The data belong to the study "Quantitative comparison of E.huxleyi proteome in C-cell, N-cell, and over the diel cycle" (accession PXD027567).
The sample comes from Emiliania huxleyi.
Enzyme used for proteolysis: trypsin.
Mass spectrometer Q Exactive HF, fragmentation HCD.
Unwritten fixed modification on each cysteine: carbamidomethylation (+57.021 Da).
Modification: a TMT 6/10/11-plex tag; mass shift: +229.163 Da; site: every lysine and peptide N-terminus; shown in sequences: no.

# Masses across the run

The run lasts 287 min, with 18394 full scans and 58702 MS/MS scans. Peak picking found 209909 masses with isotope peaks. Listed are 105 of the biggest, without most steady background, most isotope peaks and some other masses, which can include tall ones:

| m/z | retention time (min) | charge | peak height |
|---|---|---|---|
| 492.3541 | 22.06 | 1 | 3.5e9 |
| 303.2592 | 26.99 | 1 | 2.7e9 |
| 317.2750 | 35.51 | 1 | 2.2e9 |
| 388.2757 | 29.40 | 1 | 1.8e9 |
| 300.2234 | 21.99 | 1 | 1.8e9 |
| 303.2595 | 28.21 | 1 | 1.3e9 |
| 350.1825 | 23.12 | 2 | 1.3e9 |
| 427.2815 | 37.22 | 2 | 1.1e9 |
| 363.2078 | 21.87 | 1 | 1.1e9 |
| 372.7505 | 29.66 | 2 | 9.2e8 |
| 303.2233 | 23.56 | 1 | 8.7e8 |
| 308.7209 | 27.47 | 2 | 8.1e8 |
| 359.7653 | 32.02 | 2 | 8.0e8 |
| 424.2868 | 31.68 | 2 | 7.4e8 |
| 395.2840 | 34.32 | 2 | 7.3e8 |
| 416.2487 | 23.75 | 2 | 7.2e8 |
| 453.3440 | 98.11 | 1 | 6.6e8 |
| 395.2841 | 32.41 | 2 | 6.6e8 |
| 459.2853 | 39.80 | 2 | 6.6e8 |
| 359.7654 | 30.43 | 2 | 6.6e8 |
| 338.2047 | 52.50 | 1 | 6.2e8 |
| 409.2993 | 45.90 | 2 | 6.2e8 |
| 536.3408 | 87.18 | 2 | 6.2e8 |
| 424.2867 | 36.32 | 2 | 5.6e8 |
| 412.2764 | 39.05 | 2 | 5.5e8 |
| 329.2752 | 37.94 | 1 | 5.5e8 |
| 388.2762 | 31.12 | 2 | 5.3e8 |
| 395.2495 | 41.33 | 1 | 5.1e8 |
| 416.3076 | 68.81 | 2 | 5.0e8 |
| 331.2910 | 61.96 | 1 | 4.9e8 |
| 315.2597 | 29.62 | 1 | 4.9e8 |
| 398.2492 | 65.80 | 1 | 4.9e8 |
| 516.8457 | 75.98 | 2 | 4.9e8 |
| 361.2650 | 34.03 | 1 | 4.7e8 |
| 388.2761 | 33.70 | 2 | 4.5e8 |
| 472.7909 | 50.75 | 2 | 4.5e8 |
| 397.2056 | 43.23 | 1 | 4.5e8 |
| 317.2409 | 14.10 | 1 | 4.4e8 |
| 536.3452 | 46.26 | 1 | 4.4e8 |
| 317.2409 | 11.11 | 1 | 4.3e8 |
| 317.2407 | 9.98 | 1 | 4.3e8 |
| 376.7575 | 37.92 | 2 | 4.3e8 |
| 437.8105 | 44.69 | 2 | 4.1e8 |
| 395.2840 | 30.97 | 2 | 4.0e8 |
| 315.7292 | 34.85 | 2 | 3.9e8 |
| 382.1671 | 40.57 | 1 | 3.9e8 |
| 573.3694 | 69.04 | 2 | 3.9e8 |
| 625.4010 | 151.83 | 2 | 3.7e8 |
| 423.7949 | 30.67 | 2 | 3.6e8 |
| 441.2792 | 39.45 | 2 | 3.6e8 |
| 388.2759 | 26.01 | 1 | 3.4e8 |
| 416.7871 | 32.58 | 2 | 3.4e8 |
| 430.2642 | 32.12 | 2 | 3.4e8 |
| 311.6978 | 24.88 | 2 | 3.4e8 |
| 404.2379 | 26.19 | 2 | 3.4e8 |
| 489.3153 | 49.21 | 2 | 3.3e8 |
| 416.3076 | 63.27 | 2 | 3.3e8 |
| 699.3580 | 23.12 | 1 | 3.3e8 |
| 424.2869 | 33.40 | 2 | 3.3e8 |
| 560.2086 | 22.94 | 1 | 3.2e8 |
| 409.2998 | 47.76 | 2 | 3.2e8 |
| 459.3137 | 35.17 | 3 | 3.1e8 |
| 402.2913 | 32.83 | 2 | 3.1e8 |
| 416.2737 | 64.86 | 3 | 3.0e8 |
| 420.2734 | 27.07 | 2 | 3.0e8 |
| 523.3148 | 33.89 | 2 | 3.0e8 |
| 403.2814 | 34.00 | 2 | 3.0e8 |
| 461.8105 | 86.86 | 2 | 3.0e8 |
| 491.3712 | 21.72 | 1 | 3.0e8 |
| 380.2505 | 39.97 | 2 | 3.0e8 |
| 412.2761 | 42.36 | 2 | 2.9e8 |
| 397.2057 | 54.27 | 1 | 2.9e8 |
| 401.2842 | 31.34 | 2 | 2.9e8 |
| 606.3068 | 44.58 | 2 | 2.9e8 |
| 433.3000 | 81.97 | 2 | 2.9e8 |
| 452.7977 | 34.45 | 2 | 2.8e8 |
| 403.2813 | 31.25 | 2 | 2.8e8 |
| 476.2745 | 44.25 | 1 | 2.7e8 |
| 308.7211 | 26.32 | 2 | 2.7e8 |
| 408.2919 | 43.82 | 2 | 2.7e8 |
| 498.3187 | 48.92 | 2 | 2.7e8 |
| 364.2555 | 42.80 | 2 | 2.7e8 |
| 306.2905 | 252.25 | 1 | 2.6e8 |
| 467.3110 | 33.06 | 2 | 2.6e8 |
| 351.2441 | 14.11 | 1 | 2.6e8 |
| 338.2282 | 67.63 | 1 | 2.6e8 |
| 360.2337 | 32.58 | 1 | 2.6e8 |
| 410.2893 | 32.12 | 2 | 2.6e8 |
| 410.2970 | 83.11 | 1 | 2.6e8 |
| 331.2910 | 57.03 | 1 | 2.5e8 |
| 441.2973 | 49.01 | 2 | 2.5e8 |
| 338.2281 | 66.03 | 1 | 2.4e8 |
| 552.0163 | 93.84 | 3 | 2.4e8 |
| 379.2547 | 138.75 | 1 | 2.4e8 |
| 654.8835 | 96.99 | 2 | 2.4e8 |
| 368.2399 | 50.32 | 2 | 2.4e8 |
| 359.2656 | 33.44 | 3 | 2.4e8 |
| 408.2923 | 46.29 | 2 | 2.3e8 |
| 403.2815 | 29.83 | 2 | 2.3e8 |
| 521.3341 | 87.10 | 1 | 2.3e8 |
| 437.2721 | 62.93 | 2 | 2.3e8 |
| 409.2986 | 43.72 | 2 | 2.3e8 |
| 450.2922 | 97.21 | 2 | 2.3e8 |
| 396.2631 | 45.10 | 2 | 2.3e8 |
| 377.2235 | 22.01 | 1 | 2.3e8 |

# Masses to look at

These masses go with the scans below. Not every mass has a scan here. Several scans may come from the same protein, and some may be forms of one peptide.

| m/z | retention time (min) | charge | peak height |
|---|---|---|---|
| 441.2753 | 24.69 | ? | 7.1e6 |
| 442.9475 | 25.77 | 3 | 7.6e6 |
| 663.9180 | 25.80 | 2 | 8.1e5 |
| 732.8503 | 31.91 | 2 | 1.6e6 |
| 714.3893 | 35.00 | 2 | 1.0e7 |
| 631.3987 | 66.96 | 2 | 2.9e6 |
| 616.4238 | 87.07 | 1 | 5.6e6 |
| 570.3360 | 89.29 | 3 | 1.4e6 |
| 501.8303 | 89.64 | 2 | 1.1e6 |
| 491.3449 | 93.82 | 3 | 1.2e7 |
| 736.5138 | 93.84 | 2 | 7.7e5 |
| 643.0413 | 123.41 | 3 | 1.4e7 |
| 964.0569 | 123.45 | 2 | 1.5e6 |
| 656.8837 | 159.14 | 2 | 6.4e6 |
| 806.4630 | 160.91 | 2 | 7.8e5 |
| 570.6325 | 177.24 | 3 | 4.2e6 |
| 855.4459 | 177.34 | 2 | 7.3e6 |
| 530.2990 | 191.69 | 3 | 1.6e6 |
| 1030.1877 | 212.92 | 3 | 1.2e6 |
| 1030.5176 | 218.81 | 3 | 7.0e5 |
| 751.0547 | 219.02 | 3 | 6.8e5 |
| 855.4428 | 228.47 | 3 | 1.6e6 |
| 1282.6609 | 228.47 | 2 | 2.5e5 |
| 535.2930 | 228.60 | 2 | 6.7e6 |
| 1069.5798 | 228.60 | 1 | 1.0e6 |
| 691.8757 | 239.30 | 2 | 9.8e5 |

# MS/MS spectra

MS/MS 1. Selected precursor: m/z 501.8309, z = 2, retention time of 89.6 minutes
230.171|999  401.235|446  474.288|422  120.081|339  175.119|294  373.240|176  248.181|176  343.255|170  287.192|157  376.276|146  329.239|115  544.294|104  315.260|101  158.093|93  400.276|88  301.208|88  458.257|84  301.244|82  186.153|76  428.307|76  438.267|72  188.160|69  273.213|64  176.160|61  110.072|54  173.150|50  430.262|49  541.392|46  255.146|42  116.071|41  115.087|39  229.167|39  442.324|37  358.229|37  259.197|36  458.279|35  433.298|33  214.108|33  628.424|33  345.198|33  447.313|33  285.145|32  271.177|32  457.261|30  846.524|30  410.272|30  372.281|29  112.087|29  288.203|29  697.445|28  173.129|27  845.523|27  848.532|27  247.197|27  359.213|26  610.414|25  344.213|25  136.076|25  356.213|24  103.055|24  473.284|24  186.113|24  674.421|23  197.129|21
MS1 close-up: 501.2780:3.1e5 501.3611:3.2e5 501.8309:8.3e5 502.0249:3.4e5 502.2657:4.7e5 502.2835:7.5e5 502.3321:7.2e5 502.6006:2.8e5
Identified fragments:
  175.12 y1+
  288.20 y2+
  674.42 y6+
  329.24 b1+
  428.31 b2+
  541.39 b3+
  628.42 b4+
  158.09 y1-NH3+
  271.18 y2-NH3+
  610.41 b4-H2O+
  697.45 b5-H2O+
  301.24 a1+
  112.09 Imm-R-NH3
  230.17 intact tag
Likeliest peptide: VVLSSIR (85%); or other (15%)
From: GST C-terminal domain-containing protein (EMIHUDRAFT_349138, R1G714)

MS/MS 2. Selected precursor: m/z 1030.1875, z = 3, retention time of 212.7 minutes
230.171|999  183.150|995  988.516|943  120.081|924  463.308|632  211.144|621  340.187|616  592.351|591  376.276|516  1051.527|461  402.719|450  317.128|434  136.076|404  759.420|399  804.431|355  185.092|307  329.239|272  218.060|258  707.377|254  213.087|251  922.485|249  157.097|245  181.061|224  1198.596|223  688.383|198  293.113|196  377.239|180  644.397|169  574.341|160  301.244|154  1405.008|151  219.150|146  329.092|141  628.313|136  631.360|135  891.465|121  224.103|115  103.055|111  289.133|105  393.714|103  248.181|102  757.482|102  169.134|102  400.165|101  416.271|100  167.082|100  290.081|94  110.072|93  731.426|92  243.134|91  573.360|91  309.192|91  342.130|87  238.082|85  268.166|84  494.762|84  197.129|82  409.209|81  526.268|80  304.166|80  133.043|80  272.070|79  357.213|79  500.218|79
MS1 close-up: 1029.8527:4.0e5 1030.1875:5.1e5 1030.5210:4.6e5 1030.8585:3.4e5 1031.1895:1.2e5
Identified fragments:
  376.28 y1+
  463.31 y2+
  592.35 y3+
  707.38 y4+
  804.43 y5+
  402.72 y5++
  891.47 y6+
  988.52 y7+
  494.76 y7++
  329.24 b1+
  416.27 b2+
  631.36 b4+
  688.38 b5+
  759.42 b6+
  922.49 b7+
  1051.53 b8+
  1198.60 b9+
  574.34 y3-H2O+
  393.71 y5-H2O++
  301.24 a1+
  731.43 a6+
  157.10 int. GV
  167.08 int. PS-H2O
  169.13 int. VP-CO
  183.15 int. PL-CO
  185.09 int. PS
  197.13 int. VP
  211.14 int. PL
  213.09 int. PD
  218.06 int. CG
  243.13 int. LE
  272.07 int. EC-H2O
  290.08 int. EC
  293.11 int. YE
  304.17 int. GVF
  317.13 int. CGV
  340.19 int. PLE
  342.13 int. PDE
  500.22 int. PLEC
  120.08 Imm-F
  133.04 Imm-C(cam)
  136.08 Imm-Y
  230.17 intact tag
Likeliest peptide: VSTNGAYEFPLECGVFVPSPDESK as its M+1 isotope (99%)
From: Uncharacterized protein (EHUX00137_LOCUS3169, A0A7S3RK67)

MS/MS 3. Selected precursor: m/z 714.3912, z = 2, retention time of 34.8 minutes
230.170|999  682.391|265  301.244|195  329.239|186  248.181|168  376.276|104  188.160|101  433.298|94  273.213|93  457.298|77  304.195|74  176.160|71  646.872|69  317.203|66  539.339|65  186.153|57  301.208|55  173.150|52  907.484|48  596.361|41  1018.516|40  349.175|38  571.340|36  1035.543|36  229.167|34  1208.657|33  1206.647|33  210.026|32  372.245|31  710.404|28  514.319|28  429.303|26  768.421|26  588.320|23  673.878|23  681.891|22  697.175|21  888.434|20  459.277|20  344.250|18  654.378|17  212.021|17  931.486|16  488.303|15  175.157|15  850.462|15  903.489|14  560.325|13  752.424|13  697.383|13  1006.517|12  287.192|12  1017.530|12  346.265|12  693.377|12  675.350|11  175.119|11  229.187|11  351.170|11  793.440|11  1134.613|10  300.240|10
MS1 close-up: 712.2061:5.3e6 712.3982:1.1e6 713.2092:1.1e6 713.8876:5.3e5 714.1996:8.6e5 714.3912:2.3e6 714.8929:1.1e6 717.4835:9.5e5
Identified fragments:
  376.28 y1+
  433.30 y2+
  596.36 y3+
  710.40 y4+
  329.24 b1+
  457.30 b2+
  514.32 b3+
  571.34 b4+
  693.38 y4-NH3+
  793.44 y5-CH4SO+
  850.46 y6-CH4SO+
  907.48 y7-CH4SO+
  1035.54 y8-CH4SO+
  654.38 b5-CH4SO+
  768.42 b6-CH4SO+
  931.49 b7-CH4SO+
  301.24 a1+
  429.30 a2+
  682.39 parent-CH4SO++
  230.17 intact tag
Likeliest peptide: VQGGM(ox)NYGK (98%)
From: Uncharacterized protein (EHUX00137_LOCUS3169, A0A7S3RK67)

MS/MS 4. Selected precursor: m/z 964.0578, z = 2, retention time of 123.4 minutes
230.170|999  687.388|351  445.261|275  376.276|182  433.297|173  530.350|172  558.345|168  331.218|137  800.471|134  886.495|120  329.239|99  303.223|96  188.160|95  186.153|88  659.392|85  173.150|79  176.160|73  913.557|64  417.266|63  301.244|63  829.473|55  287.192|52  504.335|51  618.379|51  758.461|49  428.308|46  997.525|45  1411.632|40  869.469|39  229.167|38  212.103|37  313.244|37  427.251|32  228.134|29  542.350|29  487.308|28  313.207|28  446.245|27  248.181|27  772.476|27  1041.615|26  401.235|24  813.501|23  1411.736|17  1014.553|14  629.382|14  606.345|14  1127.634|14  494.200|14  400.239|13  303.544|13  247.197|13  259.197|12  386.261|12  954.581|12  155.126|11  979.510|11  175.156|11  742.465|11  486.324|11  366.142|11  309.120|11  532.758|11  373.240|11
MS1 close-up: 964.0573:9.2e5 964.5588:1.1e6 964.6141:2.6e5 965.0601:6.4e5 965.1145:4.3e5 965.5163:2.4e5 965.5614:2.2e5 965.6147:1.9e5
Identified fragments:
  376.28 y1+
  504.34 y2+
  618.38 y3+
  829.47 y5+
  886.50 y6+
  1014.55 y7+
  1127.63 y8+
  331.22 b1+
  445.26 b2+
  558.35 b3+
  687.39 b4+
  800.47 b5+
  913.56 b6+
  1041.62 b7+
  486.32 y2-H2O+
  487.31 y2-NH3+
  869.47 y6-NH3+
  997.53 y7-NH3+
  427.25 b2-H2O+
  303.22 a1+
  417.27 a2+
  530.35 a3+
  659.39 a4+
  772.48 a5+
  212.10 int. PN
  228.13 int. NI
  230.17 intact tag
Likeliest peptide: TNIEILQGPNNQK (99%)
From: Uncharacterized protein (EHUX00137_LOCUS3169, A0A7S3RK67)
Likely co-fragmented peptide: VVNSLAKPIDGK (2+), giving b2+ 428.31, y2+ 433.30, b3+ 542.35, b4+ 629.38, b5+ 742.47, y5+ 758.46, b6+ 813.50

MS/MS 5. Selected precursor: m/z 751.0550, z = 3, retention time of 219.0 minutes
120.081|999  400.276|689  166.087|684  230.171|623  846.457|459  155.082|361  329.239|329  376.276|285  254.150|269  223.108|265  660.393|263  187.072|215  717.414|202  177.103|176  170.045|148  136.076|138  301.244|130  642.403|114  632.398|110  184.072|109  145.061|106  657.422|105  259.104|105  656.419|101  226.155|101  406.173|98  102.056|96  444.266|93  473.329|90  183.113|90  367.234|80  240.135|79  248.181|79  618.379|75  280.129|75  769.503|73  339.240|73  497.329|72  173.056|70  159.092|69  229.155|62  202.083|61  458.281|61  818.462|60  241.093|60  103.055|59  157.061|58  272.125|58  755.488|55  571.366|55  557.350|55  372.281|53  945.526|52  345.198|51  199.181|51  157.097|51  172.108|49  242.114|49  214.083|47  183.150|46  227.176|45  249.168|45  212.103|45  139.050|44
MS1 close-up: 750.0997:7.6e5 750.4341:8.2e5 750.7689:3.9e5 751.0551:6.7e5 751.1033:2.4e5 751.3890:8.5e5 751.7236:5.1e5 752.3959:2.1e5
Identified fragments:
  166.09 y1+
  223.11 y2+
  280.13 y3+
  329.24 b1+
  400.28 b2+
  497.33 b3+
  660.39 b4+
  717.41 b5+
  846.46 b6+
  945.53 b7+
  406.17 y5-H2O+
  301.24 a1+
  372.28 a2+
  632.40 a4+
  818.46 a6+
  145.06 int. GS
  155.08 int. PG
  157.10 int. VG
  173.06 int. GD
  184.07 int. GSG-H2O
  187.07 int. GE
  199.18 int. LL-CO
  202.08 int. GSG
  227.18 int. LL
  242.11 int. SPG
  254.15 int. PGV
  259.10 int. GSGG
  272.13 int. VGD
  367.23 int. PGVL
  102.06 Imm-E
  120.08 Imm-F
  136.08 Imm-Y
  230.17 intact tag
Likeliest peptide: VAPYGEVGDGSSPGVLLGSGGF (90%)
From: Uncharacterized protein (EHUX00137_LOCUS3169, A0A7S3RK67)

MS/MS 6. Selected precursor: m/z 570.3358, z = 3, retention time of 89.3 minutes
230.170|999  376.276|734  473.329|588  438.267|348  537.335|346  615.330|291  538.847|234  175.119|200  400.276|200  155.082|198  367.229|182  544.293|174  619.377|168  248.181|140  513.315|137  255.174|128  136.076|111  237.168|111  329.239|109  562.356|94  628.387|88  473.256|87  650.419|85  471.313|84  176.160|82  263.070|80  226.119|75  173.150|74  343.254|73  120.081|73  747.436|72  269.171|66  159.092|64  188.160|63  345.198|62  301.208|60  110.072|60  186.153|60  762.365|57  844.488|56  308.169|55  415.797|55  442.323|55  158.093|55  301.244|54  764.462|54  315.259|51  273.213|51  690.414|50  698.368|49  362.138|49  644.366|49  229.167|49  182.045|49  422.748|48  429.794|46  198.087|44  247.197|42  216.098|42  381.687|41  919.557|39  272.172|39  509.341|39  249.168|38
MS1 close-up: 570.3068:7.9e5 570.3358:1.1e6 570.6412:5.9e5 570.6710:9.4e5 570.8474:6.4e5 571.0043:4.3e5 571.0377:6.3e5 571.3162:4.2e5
Identified fragments:
  376.28 y1+
  562.36 y2+
  619.38 y3+
  690.41 y4+
  747.44 y5+
  844.49 y6+
  422.75 y6++
  367.23 b1+
  438.27 b2+
  537.34 b3+
  269.17 b3++
  650.42 b4+
  764.46 b5+
  509.34 a3+
  226.12 int. PGA
  110.07 Imm-H
  159.09 Imm-W
  230.17 intact tag
Likeliest peptide: HAVINTPGAGWK (99%)
From: Uncharacterized protein (EHUX00137_LOCUS3169, A0A7S3RK67)

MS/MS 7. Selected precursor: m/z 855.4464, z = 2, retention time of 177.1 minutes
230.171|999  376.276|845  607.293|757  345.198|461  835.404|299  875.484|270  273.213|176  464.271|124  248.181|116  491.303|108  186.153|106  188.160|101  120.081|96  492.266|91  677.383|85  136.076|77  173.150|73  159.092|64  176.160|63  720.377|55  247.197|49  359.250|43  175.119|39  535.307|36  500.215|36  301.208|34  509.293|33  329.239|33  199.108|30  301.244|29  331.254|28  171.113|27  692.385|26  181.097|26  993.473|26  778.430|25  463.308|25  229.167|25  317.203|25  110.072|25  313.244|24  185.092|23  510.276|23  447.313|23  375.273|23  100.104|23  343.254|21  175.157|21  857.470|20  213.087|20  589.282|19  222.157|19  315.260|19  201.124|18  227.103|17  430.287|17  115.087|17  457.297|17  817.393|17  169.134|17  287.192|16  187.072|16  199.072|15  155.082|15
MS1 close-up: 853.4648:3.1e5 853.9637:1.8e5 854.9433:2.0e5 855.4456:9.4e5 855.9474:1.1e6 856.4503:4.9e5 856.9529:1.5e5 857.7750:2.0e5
Identified fragments:
  376.28 y1+
  491.30 y2+
  677.38 y3+
  778.43 y4+
  875.48 y5+
  345.20 b1+
  492.27 b2+
  607.29 b3+
  720.38 b4+
  835.40 b5+
  359.25 y1-NH3+
  857.47 y5-H2O+
  589.28 b3-H2O+
  817.39 b5-H2O+
  317.20 a1+
  464.27 a2+
  692.39 a4+
  171.11 int. PT-CO
  181.10 int. PT-H2O
  185.09 int. DP-CO
  199.11 int. PT
  213.09 int. DP
  500.22 int. DPTW
  120.08 Imm-F
  159.09 Imm-W
  230.17 intact tag
Likeliest peptide: DFDIDPTWDK (99%)
From: Uncharacterized protein (EHUX00137_LOCUS3169, A0A7S3RK67)

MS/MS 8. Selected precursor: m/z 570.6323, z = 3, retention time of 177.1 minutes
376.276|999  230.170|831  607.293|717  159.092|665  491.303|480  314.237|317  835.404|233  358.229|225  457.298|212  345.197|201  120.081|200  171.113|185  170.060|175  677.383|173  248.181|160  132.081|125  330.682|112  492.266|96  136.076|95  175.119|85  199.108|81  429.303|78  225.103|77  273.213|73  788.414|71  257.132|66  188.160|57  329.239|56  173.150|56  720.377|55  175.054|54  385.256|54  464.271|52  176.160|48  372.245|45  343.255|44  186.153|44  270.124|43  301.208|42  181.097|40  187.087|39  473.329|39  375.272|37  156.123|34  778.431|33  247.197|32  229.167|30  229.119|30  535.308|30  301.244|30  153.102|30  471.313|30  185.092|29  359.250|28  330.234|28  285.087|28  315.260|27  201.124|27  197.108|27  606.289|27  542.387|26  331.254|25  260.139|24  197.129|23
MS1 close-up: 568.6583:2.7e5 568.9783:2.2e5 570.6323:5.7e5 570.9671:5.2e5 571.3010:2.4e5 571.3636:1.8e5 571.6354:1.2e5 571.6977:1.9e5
The same neutral mass as scan 7, in a different charge state and at about the same time. The peaks in common include scan 7's b2+, b3+, b4+, b5+, y1+, y2+, y3+ and y4+.
Identified fragments:
  376.28 y1+
  491.30 y2+
  677.38 y3+
  778.43 y4+
  345.20 b1+
  492.27 b2+
  607.29 b3+
  720.38 b4+
  835.40 b5+
  359.25 y1-NH3+
  330.68 y3-NH3++
  464.27 a2+
  171.11 int. PT-CO
  181.10 int. PT-H2O
  199.11 int. PT
  201.12 int. DI-CO
  229.12 int. DI
  120.08 Imm-F
  159.09 Imm-W
  230.17 intact tag
Likeliest peptide: DFDIDPTWDK (99%)
From: Uncharacterized protein (EHUX00137_LOCUS3169, A0A7S3RK67)

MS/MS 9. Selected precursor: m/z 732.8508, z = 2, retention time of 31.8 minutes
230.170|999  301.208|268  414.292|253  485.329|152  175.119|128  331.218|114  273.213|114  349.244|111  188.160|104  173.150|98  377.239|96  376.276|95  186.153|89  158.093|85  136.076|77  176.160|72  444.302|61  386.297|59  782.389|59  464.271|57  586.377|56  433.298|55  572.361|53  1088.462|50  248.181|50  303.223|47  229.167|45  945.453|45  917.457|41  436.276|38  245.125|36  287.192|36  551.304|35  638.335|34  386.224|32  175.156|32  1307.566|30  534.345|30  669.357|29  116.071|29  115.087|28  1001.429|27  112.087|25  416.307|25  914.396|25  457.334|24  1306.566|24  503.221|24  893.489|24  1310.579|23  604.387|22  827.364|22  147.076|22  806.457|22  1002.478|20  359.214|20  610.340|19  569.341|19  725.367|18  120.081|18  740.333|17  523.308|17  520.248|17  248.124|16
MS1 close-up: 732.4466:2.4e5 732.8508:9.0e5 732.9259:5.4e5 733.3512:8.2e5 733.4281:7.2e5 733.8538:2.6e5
Identified fragments:
  175.12 y1+
  520.25 y6+
  740.33 y8+
  827.36 y9+
  914.40 y10+
  1001.43 y11+
  1088.46 y12+
  377.24 b1+
  464.27 b2+
  551.30 b3+
  638.34 b4+
  725.37 b5+
  782.39 b6+
  945.45 b7+
  1002.48 b8+
  158.09 y1-NH3+
  245.13 y2-NH3+
  503.22 y6-NH3+
  349.24 a1+
  436.28 a2+
  523.31 a3+
  610.34 a4+
  917.46 a7+
  112.09 Imm-R-NH3
  120.08 Imm-F
  136.08 Imm-Y
  230.17 intact tag
Likeliest peptide: FSSSSGYGGGSSR (99%)
From: Keratin, type I cytoskeletal 9 (KRT9, P35527, Homo sapiens) (or a close relative), a common contaminant
Likely co-fragmented peptide: TLQSGTNTGK (2+), giving y1+ 376.28, y2+ 433.30, b2+ 444.30, y3+ 534.35, b3+ 572.36, y6+ 806.46, y7+ 893.49

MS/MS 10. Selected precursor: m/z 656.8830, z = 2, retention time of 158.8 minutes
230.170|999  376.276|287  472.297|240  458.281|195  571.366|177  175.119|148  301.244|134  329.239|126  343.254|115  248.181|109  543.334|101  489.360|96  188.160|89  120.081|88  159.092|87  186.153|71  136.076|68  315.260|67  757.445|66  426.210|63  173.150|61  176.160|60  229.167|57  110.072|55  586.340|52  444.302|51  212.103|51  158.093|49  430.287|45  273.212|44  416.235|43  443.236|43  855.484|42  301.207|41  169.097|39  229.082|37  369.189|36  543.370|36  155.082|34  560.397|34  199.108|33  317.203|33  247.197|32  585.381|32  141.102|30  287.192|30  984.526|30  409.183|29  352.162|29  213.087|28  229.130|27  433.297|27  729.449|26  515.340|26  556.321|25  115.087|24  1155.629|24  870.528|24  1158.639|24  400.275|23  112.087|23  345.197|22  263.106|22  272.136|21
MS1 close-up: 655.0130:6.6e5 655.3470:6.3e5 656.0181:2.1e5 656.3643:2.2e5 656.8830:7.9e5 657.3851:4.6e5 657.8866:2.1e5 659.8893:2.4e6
Identified fragments:
  175.12 y1+
  443.24 y4+
  556.32 y5+
  855.48 y7+
  984.53 y8+
  329.24 b1+
  458.28 b2+
  571.37 b3+
  757.45 b4+
  870.53 b5+
  158.09 y1-NH3+
  272.14 y2-NH3+
  369.19 y3-NH3+
  426.21 y4-NH3+
  301.24 a1+
  430.29 a2+
  543.37 a3+
  729.45 a4+
  112.09 Imm-R-NH3
  159.09 Imm-W
  230.17 intact tag
Likeliest peptide: VELWIGPNR (99%)
From: Uncharacterized protein (EHUX00137_LOCUS3169, A0A7S3RK67)

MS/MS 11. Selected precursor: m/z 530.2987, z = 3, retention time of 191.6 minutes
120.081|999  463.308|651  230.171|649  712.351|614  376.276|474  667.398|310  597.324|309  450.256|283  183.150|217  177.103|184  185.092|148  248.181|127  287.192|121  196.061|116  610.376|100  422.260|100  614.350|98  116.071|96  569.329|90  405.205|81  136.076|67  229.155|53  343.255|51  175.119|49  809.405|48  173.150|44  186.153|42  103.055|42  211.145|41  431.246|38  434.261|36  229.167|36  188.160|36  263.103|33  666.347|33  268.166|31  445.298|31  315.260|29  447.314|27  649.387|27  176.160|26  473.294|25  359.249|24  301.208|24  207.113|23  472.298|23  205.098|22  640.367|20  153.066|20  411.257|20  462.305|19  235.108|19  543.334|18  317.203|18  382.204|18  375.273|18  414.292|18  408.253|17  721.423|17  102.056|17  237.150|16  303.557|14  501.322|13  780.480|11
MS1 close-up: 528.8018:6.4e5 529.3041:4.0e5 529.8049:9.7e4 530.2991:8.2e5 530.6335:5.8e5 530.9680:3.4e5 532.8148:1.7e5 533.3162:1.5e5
Identified fragments: nothing assigned
Likeliest peptide: unidentified

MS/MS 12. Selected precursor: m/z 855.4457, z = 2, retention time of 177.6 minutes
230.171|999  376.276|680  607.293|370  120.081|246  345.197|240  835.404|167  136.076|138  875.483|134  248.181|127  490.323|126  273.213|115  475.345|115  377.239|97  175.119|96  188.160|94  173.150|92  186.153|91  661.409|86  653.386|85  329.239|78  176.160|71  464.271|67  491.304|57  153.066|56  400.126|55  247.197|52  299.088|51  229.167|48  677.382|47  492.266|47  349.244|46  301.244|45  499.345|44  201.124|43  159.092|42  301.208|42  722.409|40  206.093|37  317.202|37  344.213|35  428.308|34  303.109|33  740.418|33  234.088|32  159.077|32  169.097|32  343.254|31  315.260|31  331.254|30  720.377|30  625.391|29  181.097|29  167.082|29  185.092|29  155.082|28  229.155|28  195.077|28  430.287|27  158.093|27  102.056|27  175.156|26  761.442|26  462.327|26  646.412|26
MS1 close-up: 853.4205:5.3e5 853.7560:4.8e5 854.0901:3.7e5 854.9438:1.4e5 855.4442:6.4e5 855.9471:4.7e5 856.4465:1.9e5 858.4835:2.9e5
The same precursor as scan 7. Recurring here: that scan's b2+, b3+, b4+, b5+, y1+, y2+, y3+ and y5+.
Identified fragments:
  376.28 y1+
  491.30 y2+
  677.38 y3+
  875.48 y5+
  345.20 b1+
  492.27 b2+
  607.29 b3+
  720.38 b4+
  835.40 b5+
  317.20 a1+
  464.27 a2+
  120.08 Imm-F
  159.09 Imm-W
  230.17 intact tag
Likeliest peptide: DFDIDPTWDK (99%)
From: Uncharacterized protein (EHUX00137_LOCUS3169, A0A7S3RK67)

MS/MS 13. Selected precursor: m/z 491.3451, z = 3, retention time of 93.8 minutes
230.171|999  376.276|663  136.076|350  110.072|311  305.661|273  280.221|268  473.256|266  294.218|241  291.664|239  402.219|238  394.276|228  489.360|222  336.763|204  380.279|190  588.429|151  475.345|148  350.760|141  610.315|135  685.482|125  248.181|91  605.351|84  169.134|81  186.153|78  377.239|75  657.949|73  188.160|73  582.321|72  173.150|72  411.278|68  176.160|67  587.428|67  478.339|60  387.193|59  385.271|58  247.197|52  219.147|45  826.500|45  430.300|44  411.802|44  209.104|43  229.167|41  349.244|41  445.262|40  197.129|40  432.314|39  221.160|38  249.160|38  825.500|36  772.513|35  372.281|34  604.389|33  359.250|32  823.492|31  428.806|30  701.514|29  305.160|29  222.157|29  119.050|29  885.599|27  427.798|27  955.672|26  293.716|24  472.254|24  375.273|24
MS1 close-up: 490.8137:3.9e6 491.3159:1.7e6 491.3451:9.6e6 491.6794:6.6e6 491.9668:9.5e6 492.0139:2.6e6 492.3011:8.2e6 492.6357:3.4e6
Identified fragments:
  376.28 y1+
  489.36 y2+
  588.43 y3+
  685.48 y4+
  229.17 y4+++
  772.51 y5+
  885.60 y6+
  587.43 b1+
  294.22 b1++
  350.76 b2++
  394.28 b3++
  359.25 y1-NH3+
  385.27 b3-H2O++
  230.17 intact tag
Likeliest peptide: KLSPVLK (99%)
From: Uncharacterized protein (EHUX00137_LOCUS3169, A0A7S3RK67)

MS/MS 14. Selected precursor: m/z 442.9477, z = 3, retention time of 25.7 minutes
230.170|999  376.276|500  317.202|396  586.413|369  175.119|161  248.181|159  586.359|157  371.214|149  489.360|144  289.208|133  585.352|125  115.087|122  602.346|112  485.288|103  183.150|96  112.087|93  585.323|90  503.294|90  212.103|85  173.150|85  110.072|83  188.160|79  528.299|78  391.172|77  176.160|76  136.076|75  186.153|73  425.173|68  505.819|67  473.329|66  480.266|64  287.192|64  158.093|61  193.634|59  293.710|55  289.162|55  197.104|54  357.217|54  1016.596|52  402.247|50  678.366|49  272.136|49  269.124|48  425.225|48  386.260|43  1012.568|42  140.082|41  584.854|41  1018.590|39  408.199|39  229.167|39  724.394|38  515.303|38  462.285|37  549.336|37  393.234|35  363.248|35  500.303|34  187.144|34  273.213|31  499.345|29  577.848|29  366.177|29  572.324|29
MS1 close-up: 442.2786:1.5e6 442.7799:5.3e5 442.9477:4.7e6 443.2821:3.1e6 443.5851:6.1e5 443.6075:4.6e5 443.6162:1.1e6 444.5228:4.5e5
Identified fragments:
  376.28 y1+
  489.36 y2+
  586.41 y3+
  293.71 y3++
  505.82 y7++
  317.20 b1+
  528.30 b3+
  585.32 b4+
  371.21 b5++
  363.25 y4-NH3++
  724.39 b5-NH3+
  289.21 a1+
  386.26 a2+
  500.30 a3+
  269.12 int. PNG
  425.23 int. PNGR
  112.09 Imm-R-NH3
  230.17 intact tag
Likeliest peptide: SPNGRPIK (99%)
From: Uncharacterized protein (EHUX00137_LOCUS3169, A0A7S3RK67)

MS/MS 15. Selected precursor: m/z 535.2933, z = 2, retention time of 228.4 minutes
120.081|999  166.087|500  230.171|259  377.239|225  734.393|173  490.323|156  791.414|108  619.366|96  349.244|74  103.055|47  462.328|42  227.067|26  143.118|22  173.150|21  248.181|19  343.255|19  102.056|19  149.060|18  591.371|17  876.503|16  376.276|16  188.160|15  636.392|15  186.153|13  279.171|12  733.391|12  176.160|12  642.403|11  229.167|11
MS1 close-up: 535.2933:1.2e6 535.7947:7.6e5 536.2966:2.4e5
Identified fragments:
  166.09 y1+
  279.17 y2+
  377.24 b1+
  490.32 b2+
  619.37 b3+
  734.39 b4+
  791.41 b5+
  349.24 a1+
  462.33 a2+
  591.37 a3+
  102.06 Imm-E
  120.08 Imm-F
  230.17 intact tag
Likeliest peptide: FLEDGLF (99%)
From: Uncharacterized protein (EHUX00137_LOCUS3169, A0A7S3RK67)

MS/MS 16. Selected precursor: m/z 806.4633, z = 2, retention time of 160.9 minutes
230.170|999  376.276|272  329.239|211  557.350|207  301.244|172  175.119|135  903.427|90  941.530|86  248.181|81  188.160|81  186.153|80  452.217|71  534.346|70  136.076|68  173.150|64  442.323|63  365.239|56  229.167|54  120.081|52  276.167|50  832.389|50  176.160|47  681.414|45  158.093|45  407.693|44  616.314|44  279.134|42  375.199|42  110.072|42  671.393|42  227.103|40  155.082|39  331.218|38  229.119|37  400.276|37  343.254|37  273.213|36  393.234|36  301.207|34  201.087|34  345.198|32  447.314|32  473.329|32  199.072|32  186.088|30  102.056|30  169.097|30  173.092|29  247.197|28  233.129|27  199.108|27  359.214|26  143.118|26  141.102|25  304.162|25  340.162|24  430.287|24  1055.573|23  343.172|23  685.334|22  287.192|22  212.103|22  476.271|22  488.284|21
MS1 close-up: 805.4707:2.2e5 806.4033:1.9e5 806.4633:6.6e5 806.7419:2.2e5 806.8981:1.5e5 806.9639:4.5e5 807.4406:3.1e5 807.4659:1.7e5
Identified fragments:
  376.28 y1+
  534.35 y3+
  681.41 y4+
  941.53 y6+
  1055.57 y7+
  329.24 b1+
  442.32 b2+
  557.35 b3+
  671.39 b4+
  301.24 a1+
  120.08 Imm-F
  136.08 Imm-Y
  230.17 intact tag
Likeliest peptide: VLDNPYFGTK (99%)
From: Uncharacterized protein (EMIHUDRAFT_451838, R1BV59)

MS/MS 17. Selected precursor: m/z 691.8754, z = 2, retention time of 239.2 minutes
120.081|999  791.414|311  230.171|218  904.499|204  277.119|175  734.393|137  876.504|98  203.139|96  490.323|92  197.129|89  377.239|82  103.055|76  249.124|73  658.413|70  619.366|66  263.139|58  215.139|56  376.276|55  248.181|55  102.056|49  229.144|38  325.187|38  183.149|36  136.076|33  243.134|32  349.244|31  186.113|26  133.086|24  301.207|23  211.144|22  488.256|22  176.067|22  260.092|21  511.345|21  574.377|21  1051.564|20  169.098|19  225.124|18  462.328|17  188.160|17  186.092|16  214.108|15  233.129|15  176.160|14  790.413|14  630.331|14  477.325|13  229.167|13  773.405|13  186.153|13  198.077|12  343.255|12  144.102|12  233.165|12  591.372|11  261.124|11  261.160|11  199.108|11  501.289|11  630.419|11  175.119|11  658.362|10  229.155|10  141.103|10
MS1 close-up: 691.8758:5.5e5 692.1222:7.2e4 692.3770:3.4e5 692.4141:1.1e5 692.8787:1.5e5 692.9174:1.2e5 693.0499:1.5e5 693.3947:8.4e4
Compared with scan 15, this peptide measures about 313.16 Da heavier. The peaks in common include scan 15's b1+, b2+, b3+, b4+ and b5+.
Identified fragments:
  203.14 y2+
  377.24 b1+
  490.32 b2+
  619.37 b3+
  734.39 b4+
  791.41 b5+
  904.50 b6+
  1051.56 b7+
  773.41 b5-H2O+
  349.24 a1+
  462.33 a2+
  591.37 a3+
  876.50 a6+
  215.14 int. LE-CO
  225.12 int. LE-H2O
  233.17 int. LF-CO
  243.13 int. LE
  249.12 int. FE-CO
  261.16 int. LF
  277.12 int. FE
  102.06 Imm-E
  120.08 Imm-F
  230.17 intact tag
Likeliest peptide: FLEDGLFEIA (99%)
From: Uncharacterized protein (EHUX00137_LOCUS3169, A0A7S3RK67)

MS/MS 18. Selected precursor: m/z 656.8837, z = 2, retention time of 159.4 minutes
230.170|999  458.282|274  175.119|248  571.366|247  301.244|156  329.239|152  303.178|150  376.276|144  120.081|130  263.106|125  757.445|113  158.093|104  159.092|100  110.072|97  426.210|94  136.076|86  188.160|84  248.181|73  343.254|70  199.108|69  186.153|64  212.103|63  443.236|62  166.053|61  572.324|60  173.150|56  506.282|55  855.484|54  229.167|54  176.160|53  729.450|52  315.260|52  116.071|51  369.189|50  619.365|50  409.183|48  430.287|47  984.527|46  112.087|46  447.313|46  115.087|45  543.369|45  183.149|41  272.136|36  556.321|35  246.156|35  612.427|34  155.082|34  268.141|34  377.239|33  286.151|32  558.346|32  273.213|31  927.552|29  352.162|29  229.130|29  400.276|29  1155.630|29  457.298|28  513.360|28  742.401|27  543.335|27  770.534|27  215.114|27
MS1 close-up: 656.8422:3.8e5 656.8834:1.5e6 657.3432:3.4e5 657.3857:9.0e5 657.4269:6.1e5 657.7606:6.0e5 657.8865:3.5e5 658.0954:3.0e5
Same precursor as scan 10. Shared peaks include scan 10's b2+, b3+, b4+, y1+, y4+, y5+, y7+ and y8+.
Identified fragments:
  175.12 y1+
  443.24 y4+
  556.32 y5+
  742.40 y6+
  855.48 y7+
  984.53 y8+
  329.24 b1+
  458.28 b2+
  571.37 b3+
  757.45 b4+
  927.55 b6+
  158.09 y1-NH3+
  272.14 y2-NH3+
  369.19 y3-NH3+
  426.21 y4-NH3+
  301.24 a1+
  430.29 a2+
  543.37 a3+
  729.45 a4+
  112.09 Imm-R-NH3
  159.09 Imm-W
  230.17 intact tag
Likeliest peptide: VELWIGPNR (99%)
From: Uncharacterized protein (EHUX00137_LOCUS3169, A0A7S3RK67)

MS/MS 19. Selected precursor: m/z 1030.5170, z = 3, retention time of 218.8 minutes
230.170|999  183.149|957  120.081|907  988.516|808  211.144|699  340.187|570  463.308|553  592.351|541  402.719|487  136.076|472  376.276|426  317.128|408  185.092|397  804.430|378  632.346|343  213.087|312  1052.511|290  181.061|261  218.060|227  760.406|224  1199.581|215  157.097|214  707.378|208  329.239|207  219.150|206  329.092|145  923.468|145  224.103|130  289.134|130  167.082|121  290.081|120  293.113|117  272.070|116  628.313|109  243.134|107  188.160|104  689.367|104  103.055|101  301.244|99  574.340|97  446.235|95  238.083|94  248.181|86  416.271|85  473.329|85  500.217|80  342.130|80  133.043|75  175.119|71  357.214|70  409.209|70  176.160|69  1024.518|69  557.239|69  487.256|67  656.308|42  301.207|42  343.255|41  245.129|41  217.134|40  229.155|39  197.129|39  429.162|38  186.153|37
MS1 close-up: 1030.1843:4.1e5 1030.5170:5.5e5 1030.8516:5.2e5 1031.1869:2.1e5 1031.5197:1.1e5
Identified fragments:
  376.28 y1+
  463.31 y2+
  592.35 y3+
  707.38 y4+
  804.43 y5+
  402.72 y5++
  446.24 y6++
  988.52 y7+
  329.24 b1+
  416.27 b2+
  632.35 b4+
  689.37 b5+
  760.41 b6+
  923.47 b7+
  1052.51 b8+
  1199.58 b9+
  574.34 y3-H2O+
  301.24 a1+
  1024.52 a8+
  157.10 int. GV
  167.08 int. PS-H2O
  183.15 int. PL-CO
  185.09 int. PS
  197.13 int. VP
  211.14 int. PL
  213.09 int. PD
  217.13 int. FP-CO
  218.06 int. CG
  243.13 int. LE
  245.13 int. FP
  272.07 int. EC-H2O
  290.08 int. EC
  293.11 int. YE
  317.13 int. CGV
  340.19 int. PLE
  342.13 int. PDE
  429.16 int. SPDE
  487.26 int. EFPL
  500.22 int. PLEC
  557.24 int. PLECG
  656.31 int. PLECGV
  120.08 Imm-F
  133.04 Imm-C(cam)
  136.08 Imm-Y
  230.17 intact tag
Likeliest peptide: VSTN(deam)GAYEFPLECGVFVPSPDESK as its M+1 isotope (90%)
From: Uncharacterized protein (EHUX00137_LOCUS3169, A0A7S3RK67)

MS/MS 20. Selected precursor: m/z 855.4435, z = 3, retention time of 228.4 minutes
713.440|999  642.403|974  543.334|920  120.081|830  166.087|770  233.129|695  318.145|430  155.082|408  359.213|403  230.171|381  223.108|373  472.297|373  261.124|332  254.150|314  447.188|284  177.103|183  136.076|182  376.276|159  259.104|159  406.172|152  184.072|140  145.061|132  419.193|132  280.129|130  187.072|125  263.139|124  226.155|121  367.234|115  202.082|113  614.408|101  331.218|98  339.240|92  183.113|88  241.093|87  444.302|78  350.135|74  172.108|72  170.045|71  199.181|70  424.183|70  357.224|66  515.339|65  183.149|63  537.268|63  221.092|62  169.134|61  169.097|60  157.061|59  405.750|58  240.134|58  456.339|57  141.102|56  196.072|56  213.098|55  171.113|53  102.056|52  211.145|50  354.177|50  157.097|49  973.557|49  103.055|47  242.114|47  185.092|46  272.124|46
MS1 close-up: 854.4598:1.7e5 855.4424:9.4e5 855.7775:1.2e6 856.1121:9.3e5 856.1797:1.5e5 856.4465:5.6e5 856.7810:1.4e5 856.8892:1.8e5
Compared with scan 5, this peptide measures about 313.17 Da heavier. Recurring here: scan 5's y1+, y2+ and y3+. Shifted by that mass: scan 5's b1+ to 642.40 (b4+ here), b2+ to 713.44 (b5+ here), b4+ to 973.56 (b7+ here).
Identified fragments:
  166.09 y1+
  223.11 y2+
  280.13 y3+
  424.18 y5+
  537.27 y6+
  359.21 b1+
  472.30 b2+
  543.33 b3+
  642.40 b4+
  713.44 b5+
  973.56 b7+
  406.17 y5-H2O+
  331.22 a1+
  444.30 a2+
  515.34 a3+
  614.41 a4+
  141.10 int. AP-CO
  145.06 int. GS
  155.08 int. PG
  157.10 int. VG
  169.10 int. AP
  171.11 int. AV
  184.07 int. GSG-H2O
  185.09 int. SP
  187.07 int. GE
  202.08 int. GSG
  221.09 int. YG
  233.13 int. PY-CO
  242.11 int. SPG
  254.15 int. PGV
  259.10 int. GSGG
  261.12 int. PY
  272.12 int. VGD
  318.15 int. PYG
  350.14 int. YGE
  367.23 int. PGVL
  447.19 int. PYGE
  102.06 Imm-E
  120.08 Imm-F
  136.08 Imm-Y
  230.17 intact tag
Likeliest peptide: EIAVAPYGEVGDGSSPGVLLGSGGF (90%)
From: Uncharacterized protein (EHUX00137_LOCUS3169, A0A7S3RK67)

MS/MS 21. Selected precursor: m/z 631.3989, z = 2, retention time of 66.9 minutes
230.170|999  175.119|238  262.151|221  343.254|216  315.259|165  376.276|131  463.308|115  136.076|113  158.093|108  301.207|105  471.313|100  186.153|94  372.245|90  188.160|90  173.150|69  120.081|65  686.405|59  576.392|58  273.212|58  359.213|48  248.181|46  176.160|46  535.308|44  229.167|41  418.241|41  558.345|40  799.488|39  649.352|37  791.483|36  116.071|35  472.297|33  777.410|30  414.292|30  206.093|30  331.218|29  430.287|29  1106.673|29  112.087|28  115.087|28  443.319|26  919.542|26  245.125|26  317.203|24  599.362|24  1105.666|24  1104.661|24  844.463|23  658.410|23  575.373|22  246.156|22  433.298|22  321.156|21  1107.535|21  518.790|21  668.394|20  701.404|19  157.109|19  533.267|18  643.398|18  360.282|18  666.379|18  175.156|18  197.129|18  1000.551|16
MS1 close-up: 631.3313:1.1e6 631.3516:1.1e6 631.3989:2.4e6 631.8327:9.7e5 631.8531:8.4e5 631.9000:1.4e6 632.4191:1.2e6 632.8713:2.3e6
Identified fragments:
  376.28 y1+
  463.31 y2+
  576.39 y3+
  791.48 y5+
  919.54 y6+
  343.25 b1+
  471.31 b2+
  558.35 b3+
  686.41 b4+
  799.49 b5+
  668.39 b4-H2O+
  315.26 a1+
  443.32 a2+
  658.41 a4+
  230.17 intact tag
Likeliest peptide: LQSQLSK (65%); or LQSQISK (35%)
Mass alone cannot separate the I and L versions.
From: Keratin, type I cytoskeletal 9 (KRT9, P35527, Homo sapiens) (or a close relative), a common contaminant

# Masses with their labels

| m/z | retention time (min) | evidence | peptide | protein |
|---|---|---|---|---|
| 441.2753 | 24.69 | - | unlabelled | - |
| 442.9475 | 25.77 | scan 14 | SPNGRPIK | Uncharacterized protein (A0A7S3RK67) |
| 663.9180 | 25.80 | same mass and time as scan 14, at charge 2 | SPNGRPIK | Uncharacterized protein (A0A7S3RK67) |
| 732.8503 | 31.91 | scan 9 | FSSSSGYGGGSSR | KRT9 of Homo sapiens (or a close relative), a contaminant |
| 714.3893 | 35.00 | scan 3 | VQGGM(ox)NYGK | Uncharacterized protein (A0A7S3RK67) |
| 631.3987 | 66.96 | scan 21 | LQSQLSK (I or L uncertain) | KRT9 of Homo sapiens (or a close relative), a contaminant |
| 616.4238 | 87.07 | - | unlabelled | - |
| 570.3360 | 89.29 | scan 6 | HAVINTPGAGWK | Uncharacterized protein (A0A7S3RK67) |
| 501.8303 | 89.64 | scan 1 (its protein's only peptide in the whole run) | VVLSSIR | GST C-terminal domain-containing protein (R1G714) (rests on one peptide) |
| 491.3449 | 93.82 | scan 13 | KLSPVLK | Uncharacterized protein (A0A7S3RK67) |
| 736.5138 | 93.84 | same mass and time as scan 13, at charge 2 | KLSPVLK | Uncharacterized protein (A0A7S3RK67) |
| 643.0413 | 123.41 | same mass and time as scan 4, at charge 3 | TNIEILQGPNNQK | Uncharacterized protein (A0A7S3RK67) |
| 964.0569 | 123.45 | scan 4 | TNIEILQGPNNQK | Uncharacterized protein (A0A7S3RK67) |
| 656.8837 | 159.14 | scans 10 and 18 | VELWIGPNR | Uncharacterized protein (A0A7S3RK67) |
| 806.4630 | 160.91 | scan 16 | VLDNPYFGTK | Uncharacterized protein (R1BV59) |
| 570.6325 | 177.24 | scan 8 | DFDIDPTWDK | Uncharacterized protein (A0A7S3RK67) |
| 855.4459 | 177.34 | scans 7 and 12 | DFDIDPTWDK | Uncharacterized protein (A0A7S3RK67) |
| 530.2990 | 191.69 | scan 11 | unlabelled | - |
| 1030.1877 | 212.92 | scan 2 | VSTNGAYEFPLECGVFVPSPDESK as its M+1 isotope | Uncharacterized protein (A0A7S3RK67) |
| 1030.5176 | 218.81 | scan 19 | VSTN(deam)GAYEFPLECGVFVPSPDESK as its M+1 isotope | Uncharacterized protein (A0A7S3RK67) |
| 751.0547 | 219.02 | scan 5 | VAPYGEVGDGSSPGVLLGSGGF | Uncharacterized protein (A0A7S3RK67) |
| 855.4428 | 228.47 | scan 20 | EIAVAPYGEVGDGSSPGVLLGSGGF | Uncharacterized protein (A0A7S3RK67) |
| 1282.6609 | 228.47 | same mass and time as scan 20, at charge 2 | EIAVAPYGEVGDGSSPGVLLGSGGF | Uncharacterized protein (A0A7S3RK67) |
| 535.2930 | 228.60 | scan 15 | FLEDGLF | Uncharacterized protein (A0A7S3RK67) |
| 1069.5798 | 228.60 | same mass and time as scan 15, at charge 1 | FLEDGLF | Uncharacterized protein (A0A7S3RK67) |
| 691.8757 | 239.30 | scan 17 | FLEDGLFEIA | Uncharacterized protein (A0A7S3RK67) |

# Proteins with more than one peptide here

- Scans 2, 3, 4, 5, 6, 7, 8, 10, 12, 13, 14, 15, 17, 18, 19 and 20: 12 peptides of Uncharacterized protein (EHUX00137_LOCUS3169, A0A7S3RK67). These scans cover residues 127-134, 137-145, 170-200, 219-227, 236-245, 262-274, 289-300 and 308-339 of its 339 residues.
- Scans 9 and 21: 2 peptides of Keratin, type I cytoskeletal 9 (KRT9, P35527, Homo sapiens), a common contaminant. These scans cover residues 47-59 and 384-390 of its 623 residues.